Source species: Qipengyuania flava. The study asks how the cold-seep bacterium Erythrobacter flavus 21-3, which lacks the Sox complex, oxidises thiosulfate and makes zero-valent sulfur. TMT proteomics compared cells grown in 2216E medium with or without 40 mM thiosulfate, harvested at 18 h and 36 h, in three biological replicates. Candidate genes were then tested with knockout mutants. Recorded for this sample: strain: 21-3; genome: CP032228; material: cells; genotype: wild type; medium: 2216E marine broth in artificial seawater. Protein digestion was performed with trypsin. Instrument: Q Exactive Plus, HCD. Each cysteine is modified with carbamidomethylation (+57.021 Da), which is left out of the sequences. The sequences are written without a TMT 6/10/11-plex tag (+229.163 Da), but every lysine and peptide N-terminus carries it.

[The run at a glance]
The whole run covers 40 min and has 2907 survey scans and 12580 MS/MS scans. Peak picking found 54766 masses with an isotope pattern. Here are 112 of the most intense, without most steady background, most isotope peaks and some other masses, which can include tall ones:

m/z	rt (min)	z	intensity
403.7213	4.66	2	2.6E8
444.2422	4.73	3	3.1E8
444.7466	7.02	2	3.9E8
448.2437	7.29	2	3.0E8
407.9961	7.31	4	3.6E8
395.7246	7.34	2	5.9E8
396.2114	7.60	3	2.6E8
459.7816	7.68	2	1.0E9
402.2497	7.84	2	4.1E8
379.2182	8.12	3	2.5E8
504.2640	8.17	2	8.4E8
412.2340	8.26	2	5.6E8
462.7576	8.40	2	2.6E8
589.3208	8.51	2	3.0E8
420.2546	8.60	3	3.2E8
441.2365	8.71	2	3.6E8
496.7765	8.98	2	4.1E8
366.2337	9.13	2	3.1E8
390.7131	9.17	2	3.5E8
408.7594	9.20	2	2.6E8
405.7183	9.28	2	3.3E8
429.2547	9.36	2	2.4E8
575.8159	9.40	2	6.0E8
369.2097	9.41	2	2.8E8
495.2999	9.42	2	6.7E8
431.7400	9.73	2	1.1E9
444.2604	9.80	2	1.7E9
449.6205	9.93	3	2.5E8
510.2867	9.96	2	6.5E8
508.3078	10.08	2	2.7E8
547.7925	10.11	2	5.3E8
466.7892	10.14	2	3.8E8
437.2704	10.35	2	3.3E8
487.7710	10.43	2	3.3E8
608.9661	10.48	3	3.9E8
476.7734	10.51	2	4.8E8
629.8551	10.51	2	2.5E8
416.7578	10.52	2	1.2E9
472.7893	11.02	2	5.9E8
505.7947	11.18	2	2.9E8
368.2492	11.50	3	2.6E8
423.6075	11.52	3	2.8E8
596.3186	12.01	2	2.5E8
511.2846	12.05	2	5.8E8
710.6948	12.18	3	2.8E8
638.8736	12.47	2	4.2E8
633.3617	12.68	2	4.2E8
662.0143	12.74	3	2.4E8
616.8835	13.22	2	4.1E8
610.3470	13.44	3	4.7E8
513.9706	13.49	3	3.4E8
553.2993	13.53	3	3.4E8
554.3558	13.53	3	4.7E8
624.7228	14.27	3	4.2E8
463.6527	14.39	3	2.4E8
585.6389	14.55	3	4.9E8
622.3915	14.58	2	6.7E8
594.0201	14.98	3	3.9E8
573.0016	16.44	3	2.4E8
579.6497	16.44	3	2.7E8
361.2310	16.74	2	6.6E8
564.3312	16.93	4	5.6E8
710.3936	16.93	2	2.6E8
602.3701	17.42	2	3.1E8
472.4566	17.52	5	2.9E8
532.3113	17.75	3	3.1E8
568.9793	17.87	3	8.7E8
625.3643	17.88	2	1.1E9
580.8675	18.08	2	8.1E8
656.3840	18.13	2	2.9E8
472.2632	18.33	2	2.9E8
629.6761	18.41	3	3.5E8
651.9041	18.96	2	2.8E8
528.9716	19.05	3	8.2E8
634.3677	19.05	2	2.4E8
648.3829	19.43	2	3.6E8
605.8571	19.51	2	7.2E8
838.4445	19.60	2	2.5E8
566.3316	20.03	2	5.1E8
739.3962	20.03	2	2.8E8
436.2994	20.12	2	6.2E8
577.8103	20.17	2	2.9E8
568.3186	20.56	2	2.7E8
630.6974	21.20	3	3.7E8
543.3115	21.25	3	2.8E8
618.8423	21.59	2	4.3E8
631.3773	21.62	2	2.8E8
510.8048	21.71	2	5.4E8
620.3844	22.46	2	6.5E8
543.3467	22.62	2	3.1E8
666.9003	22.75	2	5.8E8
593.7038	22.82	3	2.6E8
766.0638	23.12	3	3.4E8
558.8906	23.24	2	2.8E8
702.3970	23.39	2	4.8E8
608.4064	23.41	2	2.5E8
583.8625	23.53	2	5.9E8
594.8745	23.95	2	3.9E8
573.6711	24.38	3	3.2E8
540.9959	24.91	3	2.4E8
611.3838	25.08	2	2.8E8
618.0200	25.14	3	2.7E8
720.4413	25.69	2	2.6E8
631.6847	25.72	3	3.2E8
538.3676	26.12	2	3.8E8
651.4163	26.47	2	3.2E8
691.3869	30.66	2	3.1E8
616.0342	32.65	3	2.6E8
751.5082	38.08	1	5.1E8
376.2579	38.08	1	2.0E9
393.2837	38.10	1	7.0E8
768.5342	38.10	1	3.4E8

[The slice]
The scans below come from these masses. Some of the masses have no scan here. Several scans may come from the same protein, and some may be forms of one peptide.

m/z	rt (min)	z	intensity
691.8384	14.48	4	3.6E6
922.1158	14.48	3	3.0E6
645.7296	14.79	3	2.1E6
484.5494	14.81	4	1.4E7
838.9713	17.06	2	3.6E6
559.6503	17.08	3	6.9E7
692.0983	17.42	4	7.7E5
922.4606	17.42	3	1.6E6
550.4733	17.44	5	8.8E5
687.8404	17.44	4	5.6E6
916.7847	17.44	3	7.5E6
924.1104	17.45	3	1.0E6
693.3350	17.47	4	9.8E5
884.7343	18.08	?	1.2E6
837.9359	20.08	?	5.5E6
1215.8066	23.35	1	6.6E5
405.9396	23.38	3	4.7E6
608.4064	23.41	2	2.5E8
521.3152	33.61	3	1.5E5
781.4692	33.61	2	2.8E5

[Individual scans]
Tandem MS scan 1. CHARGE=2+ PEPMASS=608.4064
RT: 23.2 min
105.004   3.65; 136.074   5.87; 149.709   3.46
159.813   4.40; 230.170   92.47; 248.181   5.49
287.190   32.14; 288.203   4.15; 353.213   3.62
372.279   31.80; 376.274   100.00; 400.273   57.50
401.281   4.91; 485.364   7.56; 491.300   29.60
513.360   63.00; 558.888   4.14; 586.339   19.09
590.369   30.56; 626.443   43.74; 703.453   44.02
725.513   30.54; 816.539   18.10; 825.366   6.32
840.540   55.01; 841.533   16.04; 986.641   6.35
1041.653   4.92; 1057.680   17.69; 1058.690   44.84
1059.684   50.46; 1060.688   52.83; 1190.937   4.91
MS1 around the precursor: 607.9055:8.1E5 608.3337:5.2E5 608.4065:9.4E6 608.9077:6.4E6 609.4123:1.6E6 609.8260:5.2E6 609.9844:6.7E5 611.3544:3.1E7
Candidates: {"GLILVDK": "almost certain"}
From: Large ribosomal subunit protein uL2 (rplB, A0A222ETR6, Qipengyuania flava)
Fragment ions:
ion	m/z
y1	376.274
y2	491.300
y3	590.369
y4	703.453
y5	816.539
b1	287.190
b2	400.273
b3	513.360
b4	626.443
b5	725.513
b6	840.540
a2	372.279
a3	485.364
whole tag	230.170

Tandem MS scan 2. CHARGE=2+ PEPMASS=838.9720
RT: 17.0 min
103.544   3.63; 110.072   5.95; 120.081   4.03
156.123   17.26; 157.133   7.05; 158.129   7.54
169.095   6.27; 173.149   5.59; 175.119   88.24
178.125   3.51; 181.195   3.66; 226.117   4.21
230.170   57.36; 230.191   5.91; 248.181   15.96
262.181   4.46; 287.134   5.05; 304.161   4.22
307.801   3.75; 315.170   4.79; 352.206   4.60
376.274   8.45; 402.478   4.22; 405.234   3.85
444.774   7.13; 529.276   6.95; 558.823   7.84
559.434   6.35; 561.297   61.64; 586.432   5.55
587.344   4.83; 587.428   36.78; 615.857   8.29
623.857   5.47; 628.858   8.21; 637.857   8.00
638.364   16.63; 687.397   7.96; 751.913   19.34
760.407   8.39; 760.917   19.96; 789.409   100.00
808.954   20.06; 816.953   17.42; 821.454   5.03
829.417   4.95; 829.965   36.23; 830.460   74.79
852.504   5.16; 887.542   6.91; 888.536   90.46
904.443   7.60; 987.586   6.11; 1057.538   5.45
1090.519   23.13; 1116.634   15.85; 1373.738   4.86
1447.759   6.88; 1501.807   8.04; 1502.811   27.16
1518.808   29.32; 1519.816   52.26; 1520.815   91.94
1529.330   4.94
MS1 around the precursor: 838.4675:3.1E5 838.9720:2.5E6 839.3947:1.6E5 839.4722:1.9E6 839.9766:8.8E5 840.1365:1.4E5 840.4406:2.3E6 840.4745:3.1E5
Candidates: {"KWDVEGTVER": "almost certain"}
From: Large ribosomal subunit protein uL2 (rplB, A0A222ETR6, Qipengyuania flava)
Fragment ions:
ion	m/z
y1	175.119
y2	304.161
y5	561.297
y7	789.409
y8	904.443
y9	1090.519
b1	587.428
b3	888.536
b4	987.586
b5	1116.634
b5^2	558.823
b6^2	587.344
b7^2	637.857
b8^2	687.397
b9	1502.811
b9^2	751.913
y2-NH3	287.134
b7-H2O^2	628.858
a1	559.434
parent-H2O^2	829.965
parent-NH3^2	830.460
whole tag	230.170

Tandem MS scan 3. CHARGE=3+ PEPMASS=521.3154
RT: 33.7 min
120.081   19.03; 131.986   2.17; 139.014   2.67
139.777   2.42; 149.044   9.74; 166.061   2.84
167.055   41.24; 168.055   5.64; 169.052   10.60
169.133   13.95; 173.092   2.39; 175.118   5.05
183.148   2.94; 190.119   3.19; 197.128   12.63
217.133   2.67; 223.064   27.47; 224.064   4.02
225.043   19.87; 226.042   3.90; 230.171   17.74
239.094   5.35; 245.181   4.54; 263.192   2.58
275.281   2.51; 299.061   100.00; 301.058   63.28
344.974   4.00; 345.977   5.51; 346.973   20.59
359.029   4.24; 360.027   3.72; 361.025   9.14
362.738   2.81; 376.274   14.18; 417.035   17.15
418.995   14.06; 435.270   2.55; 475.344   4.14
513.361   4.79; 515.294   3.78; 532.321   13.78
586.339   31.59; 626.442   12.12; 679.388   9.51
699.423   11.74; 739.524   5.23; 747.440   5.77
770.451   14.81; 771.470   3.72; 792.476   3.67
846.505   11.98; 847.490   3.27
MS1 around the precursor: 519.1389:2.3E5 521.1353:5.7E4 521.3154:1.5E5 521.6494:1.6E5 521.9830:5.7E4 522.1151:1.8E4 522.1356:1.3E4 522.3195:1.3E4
Candidates: {"GLADIAIFPFIR": "almost certain"}
From: Glutathione S-transferase (EKJ_11190, A0A3T1CH12, Qipengyuania flava)
Fragment ions:
ion	m/z
y1	175.118
y3	435.270
y4	532.321
y5	679.388
y6	792.476
b4	586.339
b5	699.423
b6	770.451
y4-NH3	515.294
F immonium	120.081
whole tag	230.171

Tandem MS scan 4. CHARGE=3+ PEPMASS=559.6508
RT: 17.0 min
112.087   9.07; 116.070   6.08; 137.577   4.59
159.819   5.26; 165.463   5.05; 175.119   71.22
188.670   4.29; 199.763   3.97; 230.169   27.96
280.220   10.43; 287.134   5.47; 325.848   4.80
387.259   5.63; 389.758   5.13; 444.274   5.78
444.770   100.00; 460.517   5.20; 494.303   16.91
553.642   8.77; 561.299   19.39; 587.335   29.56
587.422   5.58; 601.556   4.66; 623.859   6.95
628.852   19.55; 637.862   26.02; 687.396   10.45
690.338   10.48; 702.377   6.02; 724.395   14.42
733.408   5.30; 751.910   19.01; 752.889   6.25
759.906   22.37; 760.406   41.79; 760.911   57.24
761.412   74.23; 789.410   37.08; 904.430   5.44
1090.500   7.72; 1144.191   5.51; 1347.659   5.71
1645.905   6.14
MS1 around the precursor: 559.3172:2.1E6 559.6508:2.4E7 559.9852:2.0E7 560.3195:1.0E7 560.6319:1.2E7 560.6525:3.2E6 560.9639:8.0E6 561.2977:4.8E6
The same neutral mass as scan 2, at another charge and at about the same time. The peaks in common include that scan's b7^2, b8^2, b9^2, y1, y5, y7, y8 and y9.
Candidates: {"KWDVEGTVER": "almost certain"}
From: Large ribosomal subunit protein uL2 (rplB, A0A222ETR6, Qipengyuania flava)
Fragment ions:
ion	m/z
y1	175.119
y5	561.299
y6	690.338
y7	789.410
y8	904.430
y9	1090.500
b1	587.422
b2^2	387.259
b3^2	444.770
b4^2	494.303
b6^2	587.335
b7^2	637.862
b8^2	687.396
b9^2	751.910
y2-NH3	287.134
b7-H2O^2	628.852
parent-H2O^3	553.642
R-NH3 immonium	112.087
whole tag	230.169

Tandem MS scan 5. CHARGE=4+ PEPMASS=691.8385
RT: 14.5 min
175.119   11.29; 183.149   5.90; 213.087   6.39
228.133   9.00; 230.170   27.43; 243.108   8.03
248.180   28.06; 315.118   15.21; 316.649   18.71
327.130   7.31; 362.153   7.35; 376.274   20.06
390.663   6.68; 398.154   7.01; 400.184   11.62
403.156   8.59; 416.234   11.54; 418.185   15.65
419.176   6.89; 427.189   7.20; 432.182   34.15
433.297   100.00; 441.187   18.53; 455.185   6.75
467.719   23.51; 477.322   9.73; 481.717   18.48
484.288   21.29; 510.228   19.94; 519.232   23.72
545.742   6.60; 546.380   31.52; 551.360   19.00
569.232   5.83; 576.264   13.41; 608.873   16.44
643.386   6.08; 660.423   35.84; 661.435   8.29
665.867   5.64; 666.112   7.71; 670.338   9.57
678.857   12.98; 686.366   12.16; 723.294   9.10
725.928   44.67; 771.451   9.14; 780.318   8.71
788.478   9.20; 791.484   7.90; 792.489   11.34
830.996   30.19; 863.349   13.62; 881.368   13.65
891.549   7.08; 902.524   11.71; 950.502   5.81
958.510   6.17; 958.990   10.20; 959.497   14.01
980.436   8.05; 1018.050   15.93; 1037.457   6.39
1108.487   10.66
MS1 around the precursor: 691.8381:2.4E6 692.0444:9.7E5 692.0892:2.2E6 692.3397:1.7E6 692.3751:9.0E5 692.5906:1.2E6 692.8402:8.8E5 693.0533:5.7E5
Candidates: {"ADCM(ox)GTVGAVSNPDNQNQNLGK": "almost certain"}
From: Large ribosomal subunit protein uL2 (rplB, A0A222ETR6, Qipengyuania flava)
Fragment ions:
ion	m/z
y1	376.274
y2	433.297
y3	546.380
y4	660.423
y5	788.478
y6	902.524
y10^2	678.857
b2	416.234
b3	576.264
b4	723.294
b5	780.318
b6	881.368
b7	980.436
b8	1037.457
b9	1108.487
y5-NH3	771.451
y10-NH3^2	670.338
b6-H2O	863.349
int. VGA	228.133
int. NPD	327.130
int. PDNQ	455.185
int. PDNQN	569.232
whole tag	230.170

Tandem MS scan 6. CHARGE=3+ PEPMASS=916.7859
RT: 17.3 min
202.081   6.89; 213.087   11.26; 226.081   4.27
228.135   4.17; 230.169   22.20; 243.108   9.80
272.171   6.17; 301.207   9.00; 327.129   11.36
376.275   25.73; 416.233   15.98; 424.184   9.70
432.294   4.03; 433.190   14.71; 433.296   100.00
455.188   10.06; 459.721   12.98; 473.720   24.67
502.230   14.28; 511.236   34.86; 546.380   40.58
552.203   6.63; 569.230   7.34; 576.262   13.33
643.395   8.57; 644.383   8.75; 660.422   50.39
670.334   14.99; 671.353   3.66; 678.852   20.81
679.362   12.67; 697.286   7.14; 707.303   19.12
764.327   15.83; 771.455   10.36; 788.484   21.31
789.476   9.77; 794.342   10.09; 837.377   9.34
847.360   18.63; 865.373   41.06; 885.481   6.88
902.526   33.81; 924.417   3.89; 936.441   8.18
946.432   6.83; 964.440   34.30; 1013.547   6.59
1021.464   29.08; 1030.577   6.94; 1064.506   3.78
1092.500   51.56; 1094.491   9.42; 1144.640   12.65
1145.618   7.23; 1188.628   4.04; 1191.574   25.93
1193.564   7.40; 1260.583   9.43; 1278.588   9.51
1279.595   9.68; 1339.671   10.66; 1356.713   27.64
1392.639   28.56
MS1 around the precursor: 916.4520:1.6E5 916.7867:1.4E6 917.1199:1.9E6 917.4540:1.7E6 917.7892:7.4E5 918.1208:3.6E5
Compared with scan 5, the neutral mass is about 15.99 Da lighter. Shared peaks include scan 5's b3, y1, y2, y3, y4, y5, y6 and y10^2. Shifted by that mass: that scan's b4 to 707.303, b5 to 764.327, b6 to 865.373, b7 to 964.440, b8 to 1021.464.
Candidates: {"ADCMGTVGAVSNPDNQNQNLGK": "almost certain"}
From: Large ribosomal subunit protein uL2 (rplB, A0A222ETR6, Qipengyuania flava)
Fragment ions:
ion	m/z
y1	376.275
y2	433.296
y3	546.380
y4	660.422
y5	788.484
y6	902.526
y7	1030.577
y8	1144.640
y10	1356.713
y10^2	678.852
b1	301.207
b2	416.233
b3	576.262
b4	707.303
b5	764.327
b6	865.373
b7	964.440
b8	1021.464
b9	1092.500
b10	1191.574
b11	1278.588
b12	1392.639
y4-NH3	643.395
y5-NH3	771.455
y7-NH3	1013.547
y10-NH3	1339.671
y10-NH3^2	670.334
b6-H2O	847.360
b7-H2O	946.432
b11-H2O	1260.583
a6	837.377
a7	936.441
a9	1064.506
int. SN	202.081
int. PD	213.087
int. NL	228.135
int. NQ	243.108
int. NPD	327.129
int. PDNQ	455.188
int. PDNQN	569.230
int. PDNQNQ	697.286
whole tag	230.169
b11+i	1279.595

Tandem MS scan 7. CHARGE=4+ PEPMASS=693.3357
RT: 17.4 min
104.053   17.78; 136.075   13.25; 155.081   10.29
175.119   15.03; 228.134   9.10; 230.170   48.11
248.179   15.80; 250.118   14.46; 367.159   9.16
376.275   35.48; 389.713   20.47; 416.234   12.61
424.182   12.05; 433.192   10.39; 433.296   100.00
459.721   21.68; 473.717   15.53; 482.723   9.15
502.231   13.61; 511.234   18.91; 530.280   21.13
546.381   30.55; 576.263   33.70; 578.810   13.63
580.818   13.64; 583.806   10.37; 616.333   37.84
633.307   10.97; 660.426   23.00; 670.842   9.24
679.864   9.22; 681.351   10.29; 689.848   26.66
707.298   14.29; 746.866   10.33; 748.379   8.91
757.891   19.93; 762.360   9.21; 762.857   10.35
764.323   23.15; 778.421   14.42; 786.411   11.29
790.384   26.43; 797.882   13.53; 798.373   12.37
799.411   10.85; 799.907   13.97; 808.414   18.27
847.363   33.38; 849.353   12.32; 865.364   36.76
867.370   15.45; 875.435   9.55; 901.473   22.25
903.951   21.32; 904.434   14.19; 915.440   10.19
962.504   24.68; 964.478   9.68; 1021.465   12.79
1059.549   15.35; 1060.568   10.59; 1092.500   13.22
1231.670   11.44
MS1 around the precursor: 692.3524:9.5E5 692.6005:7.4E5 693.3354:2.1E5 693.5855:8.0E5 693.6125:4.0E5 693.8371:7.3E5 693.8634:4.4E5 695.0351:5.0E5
Relative to scan 6, the neutral mass is about 21.98 Da heavier. The peaks in common include that scan's b4, b5, b8, b9, y1, y2, y3 and y4. Shifted by that mass, divided by the ion's charge: that scan's y10^2 to 689.848.
Candidates: {"ADCMGTVGAVSNPDNQNQNLGK, carrying a sodium ion in place of a proton (+21.982 Da) at an undetermined site": "highly likely"}
From: Large ribosomal subunit protein uL2 (rplB, A0A222ETR6, Qipengyuania flava)
Fragment ions:
ion	m/z
y1	376.275
y2	433.296
y3	546.381
y4	660.426
y10^2	689.848
y11^2	746.866
y12^2	790.384
y14^2	875.435
y15^2	903.951
b2	416.234
b3	576.263
b4	707.298
b5	764.323
b8	1021.465
b9	1092.500
b6-H2O	847.363
int. NL	228.134
M immonium	104.053
whole tag	230.170

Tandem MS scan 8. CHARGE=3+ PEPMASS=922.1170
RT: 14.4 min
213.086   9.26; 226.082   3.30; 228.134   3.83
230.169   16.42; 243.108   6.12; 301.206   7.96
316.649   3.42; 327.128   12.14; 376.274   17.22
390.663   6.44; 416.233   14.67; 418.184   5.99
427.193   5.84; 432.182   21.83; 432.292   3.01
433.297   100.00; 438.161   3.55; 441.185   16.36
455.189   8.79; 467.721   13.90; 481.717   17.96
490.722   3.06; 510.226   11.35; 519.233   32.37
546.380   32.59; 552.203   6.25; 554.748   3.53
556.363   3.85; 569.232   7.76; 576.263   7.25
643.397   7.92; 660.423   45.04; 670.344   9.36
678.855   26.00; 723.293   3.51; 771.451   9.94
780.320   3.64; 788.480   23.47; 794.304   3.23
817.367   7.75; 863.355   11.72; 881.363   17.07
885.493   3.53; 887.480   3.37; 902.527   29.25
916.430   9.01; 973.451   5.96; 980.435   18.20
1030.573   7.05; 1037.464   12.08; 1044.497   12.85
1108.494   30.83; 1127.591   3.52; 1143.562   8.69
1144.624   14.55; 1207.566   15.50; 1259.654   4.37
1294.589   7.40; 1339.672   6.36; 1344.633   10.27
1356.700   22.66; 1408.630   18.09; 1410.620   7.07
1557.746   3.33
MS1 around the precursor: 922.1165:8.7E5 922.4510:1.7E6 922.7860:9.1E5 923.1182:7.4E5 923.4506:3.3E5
The same neutral mass as scan 5, at another charge and at about the same time. The peaks in common include that scan's b9, y1, y2, y3, y4, y5, y6 and y10^2.
Candidates: {"ADCM(ox)GTVGAVSNPDNQNQNLGK": "almost certain"}
From: Large ribosomal subunit protein uL2 (rplB, A0A222ETR6, Qipengyuania flava)
Fragment ions:
ion	m/z
y1	376.274
y2	433.297
y3	546.380
y4	660.423
y5	788.480
y6	902.527
y7	1030.573
y8	1144.624
y9	1259.654
y10	1356.700
y10^2	678.855
b1	301.206
b2	416.233
b3	576.263
b4	723.293
b5	780.320
b6	881.363
b7	980.435
b8	1037.464
b9	1108.494
b10	1207.566
b11	1294.589
b12	1408.630
y4-NH3	643.397
y5-NH3	771.451
y6-NH3	885.493
y8-NH3	1127.591
y10-NH3	1339.672
y10-NH3^2	670.344
b6-CH4SO	817.367
b6-H2O	863.355
b9-CH4SO	1044.497
b10-CH4SO	1143.562
b12-CH4SO	1344.633
int. PD	213.086
int. NL	228.134
int. NQ	243.108
int. NPD	327.128
int. PDNQ	455.189
int. PDNQN	569.232
whole tag	230.169

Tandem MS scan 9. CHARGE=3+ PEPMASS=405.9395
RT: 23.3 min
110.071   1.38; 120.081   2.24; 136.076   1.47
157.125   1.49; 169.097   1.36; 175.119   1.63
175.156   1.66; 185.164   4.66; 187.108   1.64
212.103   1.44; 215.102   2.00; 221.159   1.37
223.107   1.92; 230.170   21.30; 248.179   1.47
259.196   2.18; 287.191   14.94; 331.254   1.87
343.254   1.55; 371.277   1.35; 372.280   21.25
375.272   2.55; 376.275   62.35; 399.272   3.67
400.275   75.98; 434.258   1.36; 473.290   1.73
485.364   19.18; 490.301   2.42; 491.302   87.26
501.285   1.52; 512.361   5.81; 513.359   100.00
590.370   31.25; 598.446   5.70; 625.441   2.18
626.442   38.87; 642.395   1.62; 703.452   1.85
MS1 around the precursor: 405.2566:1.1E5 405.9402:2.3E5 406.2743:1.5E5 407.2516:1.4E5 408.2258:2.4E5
Same neutral mass as scan 1, at another charge and at about the same time. Shared peaks include that scan's b1, b2, b3, b4, y1, y2, y3 and y4.
Candidates: {"GLILVDK": "almost certain"}
From: Large ribosomal subunit protein uL2 (rplB, A0A222ETR6, Qipengyuania flava)
Fragment ions:
ion	m/z
y1	376.275
y2	491.302
y3	590.370
y4	703.452
b1	287.191
b2	400.275
b3	513.359
b4	626.442
y2-H2O	473.290
a1	259.196
a2	372.280
a3	485.364
a4	598.446
int. VD-CO	187.108
int. VD	215.102
whole tag	230.170

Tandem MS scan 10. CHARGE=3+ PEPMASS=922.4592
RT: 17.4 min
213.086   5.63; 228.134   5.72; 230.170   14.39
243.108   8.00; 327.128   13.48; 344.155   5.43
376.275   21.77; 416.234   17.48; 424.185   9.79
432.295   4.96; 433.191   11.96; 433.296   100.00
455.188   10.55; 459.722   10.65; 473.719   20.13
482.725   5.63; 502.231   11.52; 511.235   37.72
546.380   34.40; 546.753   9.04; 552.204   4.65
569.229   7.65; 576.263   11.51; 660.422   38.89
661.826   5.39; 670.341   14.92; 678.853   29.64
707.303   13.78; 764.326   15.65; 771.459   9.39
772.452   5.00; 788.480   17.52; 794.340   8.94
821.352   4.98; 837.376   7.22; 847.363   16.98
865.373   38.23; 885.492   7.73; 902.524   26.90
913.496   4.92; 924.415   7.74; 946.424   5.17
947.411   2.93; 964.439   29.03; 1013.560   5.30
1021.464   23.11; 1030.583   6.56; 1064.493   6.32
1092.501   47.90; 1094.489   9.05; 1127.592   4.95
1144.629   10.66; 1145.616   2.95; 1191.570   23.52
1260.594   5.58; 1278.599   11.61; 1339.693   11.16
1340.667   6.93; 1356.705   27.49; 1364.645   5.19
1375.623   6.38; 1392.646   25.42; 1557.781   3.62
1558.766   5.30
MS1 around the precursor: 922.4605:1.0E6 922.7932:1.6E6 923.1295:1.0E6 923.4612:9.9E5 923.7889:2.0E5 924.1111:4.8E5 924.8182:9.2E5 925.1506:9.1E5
Candidates: {"ADCMGTVGAVSNP(ox)DNQNQNLGK at M+1": "highly likely"}
From: Large ribosomal subunit protein uL2 (rplB, A0A222ETR6, Qipengyuania flava)
Fragment ions:
ion	m/z
y1	376.275
y2	433.296
y3	546.380
y4	660.422
y5	788.480
y6	902.524
y7	1030.583
y8	1144.629
b2	416.234
b3	576.263
b4	707.303
b5	764.326
b6	865.373
b7	964.439
b8	1021.464
b9	1092.501
b10	1191.570
b11	1278.599
b12	1392.646
y5-NH3	771.459
y6-NH3	885.492
y7-NH3	1013.560
y8-NH3	1127.592
b6-H2O	847.363
b7-H2O	946.424
b11-H2O	1260.594
b12-NH3	1375.623
a6	837.376
a12	1364.645
int. NL	228.134
int. NQ	243.108
whole tag	230.170

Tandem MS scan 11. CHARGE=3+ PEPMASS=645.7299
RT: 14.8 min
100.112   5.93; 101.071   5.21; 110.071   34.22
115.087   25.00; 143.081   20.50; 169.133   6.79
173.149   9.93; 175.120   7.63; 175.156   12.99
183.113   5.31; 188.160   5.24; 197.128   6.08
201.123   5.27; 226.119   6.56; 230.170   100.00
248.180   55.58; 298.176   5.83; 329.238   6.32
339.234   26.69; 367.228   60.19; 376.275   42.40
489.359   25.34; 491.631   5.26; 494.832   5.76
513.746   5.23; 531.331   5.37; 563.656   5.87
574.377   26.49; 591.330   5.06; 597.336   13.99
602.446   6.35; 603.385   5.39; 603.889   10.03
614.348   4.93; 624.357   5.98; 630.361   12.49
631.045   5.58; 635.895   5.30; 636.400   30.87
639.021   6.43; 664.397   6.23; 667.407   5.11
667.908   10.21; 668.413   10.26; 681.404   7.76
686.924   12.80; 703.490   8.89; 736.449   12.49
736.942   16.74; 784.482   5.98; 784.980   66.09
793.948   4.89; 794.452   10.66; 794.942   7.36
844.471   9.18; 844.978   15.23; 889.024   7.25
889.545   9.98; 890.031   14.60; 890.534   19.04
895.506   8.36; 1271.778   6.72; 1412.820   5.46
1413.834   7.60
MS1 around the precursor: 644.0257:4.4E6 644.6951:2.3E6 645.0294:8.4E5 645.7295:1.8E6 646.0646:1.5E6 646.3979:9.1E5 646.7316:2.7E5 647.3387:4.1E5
Candidates: {"HPVTPWGKPTK": "almost certain"}
From: Large ribosomal subunit protein uL2 (rplB, A0A222ETR6, Qipengyuania flava)
Fragment ions:
ion	m/z
y1	376.275
y3	574.377
y5^2	494.832
y7	1271.778
y7^2	636.400
y8^2	686.924
y9^2	736.449
y10^2	784.980
b1	367.228
b4	664.397
b8^2	681.404
a1	339.234
int. PVT	298.176
H immonium	110.071
whole tag	230.170

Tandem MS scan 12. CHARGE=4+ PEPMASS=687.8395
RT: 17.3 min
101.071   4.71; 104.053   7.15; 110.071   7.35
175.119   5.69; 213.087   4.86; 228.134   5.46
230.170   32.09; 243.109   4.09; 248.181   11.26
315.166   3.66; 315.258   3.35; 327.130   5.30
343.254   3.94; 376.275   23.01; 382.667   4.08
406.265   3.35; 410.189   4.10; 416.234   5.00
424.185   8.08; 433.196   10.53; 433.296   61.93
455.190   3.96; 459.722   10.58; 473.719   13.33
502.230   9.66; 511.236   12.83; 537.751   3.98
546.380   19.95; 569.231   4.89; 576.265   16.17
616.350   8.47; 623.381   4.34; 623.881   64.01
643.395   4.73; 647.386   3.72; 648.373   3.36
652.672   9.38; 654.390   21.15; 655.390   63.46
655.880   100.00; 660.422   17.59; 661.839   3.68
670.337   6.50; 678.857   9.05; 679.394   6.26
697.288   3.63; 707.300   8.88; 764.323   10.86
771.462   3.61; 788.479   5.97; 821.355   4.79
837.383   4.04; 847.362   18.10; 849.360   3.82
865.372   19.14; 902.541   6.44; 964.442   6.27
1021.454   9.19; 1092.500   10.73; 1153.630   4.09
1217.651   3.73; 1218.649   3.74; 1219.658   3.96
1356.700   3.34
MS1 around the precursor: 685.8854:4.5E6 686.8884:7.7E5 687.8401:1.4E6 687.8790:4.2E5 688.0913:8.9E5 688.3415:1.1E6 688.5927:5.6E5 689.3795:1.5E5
Same neutral mass as scan 6, in a different charge state and at about the same time. Recurring here: scan 6's b9, y1, y2, y3, y4, y5, y10 and y10^2.
Candidates: {"ADCMGTVGAVSNPDNQNQNLGK": "almost certain"}
From: Large ribosomal subunit protein uL2 (rplB, A0A222ETR6, Qipengyuania flava)
Fragment ions:
ion	m/z
y1	376.275
y2	433.296
y3	546.380
y4	660.422
y5	788.479
y10	1356.700
y10^2	678.857
b2	416.234
b3	576.265
b4	707.300
b5	764.323
b6	865.372
b7	964.442
b8	1021.454
b9	1092.500
y4-NH3	643.395
y5-NH3	771.462
y10-NH3^2	670.337
b6-H2O	847.362
a6	837.383
int. VGA	228.134
int. GTVG	315.166
int. NPD	327.130
int. PDNQ	455.190
int. PDNQN	569.231
int. PDNQNQ	697.288
Q immonium	101.071
M immonium	104.053
whole tag	230.170

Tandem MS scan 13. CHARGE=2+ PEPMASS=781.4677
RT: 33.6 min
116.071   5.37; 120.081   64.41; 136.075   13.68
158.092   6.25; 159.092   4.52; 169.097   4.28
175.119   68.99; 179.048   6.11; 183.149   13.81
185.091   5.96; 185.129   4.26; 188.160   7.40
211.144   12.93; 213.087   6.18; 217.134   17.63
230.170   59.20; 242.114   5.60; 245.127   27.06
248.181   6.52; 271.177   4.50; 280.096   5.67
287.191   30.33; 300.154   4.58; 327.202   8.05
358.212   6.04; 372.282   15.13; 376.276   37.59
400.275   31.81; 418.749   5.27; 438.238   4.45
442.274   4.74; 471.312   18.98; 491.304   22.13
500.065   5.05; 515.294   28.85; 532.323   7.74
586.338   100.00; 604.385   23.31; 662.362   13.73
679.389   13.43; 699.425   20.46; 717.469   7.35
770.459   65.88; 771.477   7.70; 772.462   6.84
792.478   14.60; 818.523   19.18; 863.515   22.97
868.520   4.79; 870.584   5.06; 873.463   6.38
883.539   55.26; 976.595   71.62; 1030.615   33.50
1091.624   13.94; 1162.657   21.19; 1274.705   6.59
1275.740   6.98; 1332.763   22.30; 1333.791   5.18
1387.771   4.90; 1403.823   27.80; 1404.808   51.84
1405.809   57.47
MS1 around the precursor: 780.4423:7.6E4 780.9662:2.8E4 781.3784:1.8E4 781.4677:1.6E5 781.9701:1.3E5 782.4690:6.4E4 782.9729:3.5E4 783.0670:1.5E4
The same neutral mass as scan 3, in a different charge state and at about the same time. Shared peaks include scan 3's b4, b5, b6, y1, y4, y5 and y6.
Candidates: {"GLADIAIFPFIR": "almost certain"}
From: Glutathione S-transferase (EKJ_11190, A0A3T1CH12, Qipengyuania flava)
Fragment ions:
ion	m/z
y1	175.119
y4	532.323
y5	679.389
y6	792.478
y7	863.515
y8	976.595
y9	1091.624
y10	1162.657
y11	1275.740
b1	287.191
b2	400.275
b3	471.312
b4	586.338
b5	699.425
b6	770.459
b7	883.539
b8	1030.615
y1-NH3	158.092
y2-NH3	271.177
y4-NH3	515.294
y5-NH3	662.362
a2	372.282
parent-H2O^2	772.462
int. LA	185.129
int. FP-CO	217.134
int. FP	245.127
int. LAD	300.154
int. IFP	358.212
F immonium	120.081
whole tag	230.170

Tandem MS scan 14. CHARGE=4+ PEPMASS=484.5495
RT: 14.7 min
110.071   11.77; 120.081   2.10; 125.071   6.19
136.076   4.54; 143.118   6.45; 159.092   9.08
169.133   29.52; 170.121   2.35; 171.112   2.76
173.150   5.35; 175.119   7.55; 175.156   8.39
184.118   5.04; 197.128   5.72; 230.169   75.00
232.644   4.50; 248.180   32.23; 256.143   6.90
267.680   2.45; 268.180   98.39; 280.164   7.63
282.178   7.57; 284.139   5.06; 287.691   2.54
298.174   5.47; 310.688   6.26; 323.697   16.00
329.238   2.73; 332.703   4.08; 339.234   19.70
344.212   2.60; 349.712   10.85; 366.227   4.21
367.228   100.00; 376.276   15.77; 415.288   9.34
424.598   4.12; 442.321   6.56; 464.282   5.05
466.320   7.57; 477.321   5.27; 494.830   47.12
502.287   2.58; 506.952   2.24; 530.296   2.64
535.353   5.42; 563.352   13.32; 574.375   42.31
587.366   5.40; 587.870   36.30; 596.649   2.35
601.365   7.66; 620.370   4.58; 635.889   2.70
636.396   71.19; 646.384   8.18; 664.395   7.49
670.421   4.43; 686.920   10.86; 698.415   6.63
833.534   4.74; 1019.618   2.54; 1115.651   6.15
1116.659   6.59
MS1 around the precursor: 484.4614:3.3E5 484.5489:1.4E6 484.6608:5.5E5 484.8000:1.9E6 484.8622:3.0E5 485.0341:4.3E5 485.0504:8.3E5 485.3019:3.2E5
The same neutral mass as scan 11, at another charge and at about the same time. The peaks in common include scan 11's b1, b4, y1, y3, y5^2, y7^2 and y8^2.
Candidates: {"HPVTPWGKPTK": "almost certain"}
From: Large ribosomal subunit protein uL2 (rplB, A0A222ETR6, Qipengyuania flava)
Fragment ions:
ion	m/z
y1	376.276
y2	477.321
y3	574.375
y3^2	287.691
y4^2	466.320
y5^2	494.830
y6^2	587.870
y7^2	636.396
y7^3	424.598
y8^2	686.920
b1	367.228
b1^2	184.118
b2	464.282
b2^2	232.644
b3	563.352
b3^2	282.178
b4	664.395
b4^2	332.703
b4-H2O	646.384
b4-H2O^2	323.697
a1	339.234
a3	535.353
int. PV-CO	169.133
int. PV	197.128
int. PW-CO	256.143
int. PVT-H2O	280.164
int. PW	284.139
int. PVT	298.174
int. GK	415.288
int. WGK	601.365
int. PWGK	698.415
H immonium	110.071
W immonium	159.092
whole tag	230.169

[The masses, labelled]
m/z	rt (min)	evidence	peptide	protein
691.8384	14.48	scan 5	ADCM(ox)GTVGAVSNPDNQNQNLGK	rplB
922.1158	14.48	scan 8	ADCM(ox)GTVGAVSNPDNQNQNLGK	rplB
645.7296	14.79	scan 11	HPVTPWGKPTK	rplB
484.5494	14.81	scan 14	HPVTPWGKPTK	rplB
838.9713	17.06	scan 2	KWDVEGTVER	rplB
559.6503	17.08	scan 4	KWDVEGTVER	rplB
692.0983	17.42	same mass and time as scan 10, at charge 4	ADCMGTVGAVSNP(ox)DNQNQNLGK at M+1	rplB
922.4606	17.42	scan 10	ADCMGTVGAVSNP(ox)DNQNQNLGK at M+1	rplB
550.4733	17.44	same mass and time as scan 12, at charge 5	ADCMGTVGAVSNPDNQNQNLGK	rplB
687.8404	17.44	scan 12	ADCMGTVGAVSNPDNQNQNLGK	rplB
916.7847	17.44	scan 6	ADCMGTVGAVSNPDNQNQNLGK	rplB
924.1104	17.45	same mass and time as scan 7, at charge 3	ADCMGTVGAVSNPDNQNQNLGK with a sodium ion in place of a proton (+21.982 Da) (unlocalised)	rplB
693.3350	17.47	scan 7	ADCMGTVGAVSNPDNQNQNLGK, carrying a sodium ion in place of a proton (+21.982 Da) at an undetermined site	rplB
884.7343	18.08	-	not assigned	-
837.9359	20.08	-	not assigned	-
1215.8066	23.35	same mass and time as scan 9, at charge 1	GLILVDK	rplB
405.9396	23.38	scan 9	GLILVDK	rplB
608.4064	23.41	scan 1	GLILVDK	rplB
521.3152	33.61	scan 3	GLADIAIFPFIR	Glutathione S-transferase (A0A3T1CH12)
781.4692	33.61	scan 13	GLADIAIFPFIR	Glutathione S-transferase (A0A3T1CH12)

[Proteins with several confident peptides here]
- Scans 1, 2, 4, 5, 6, 7, 8, 9, 10, 11, 12 and 14: 4 peptides of Large ribosomal subunit protein uL2 (rplB, A0A222ETR6, Qipengyuania flava). These scans cover residues 15-21, 71-80, 186-207 and 244-254 of its 278 residues.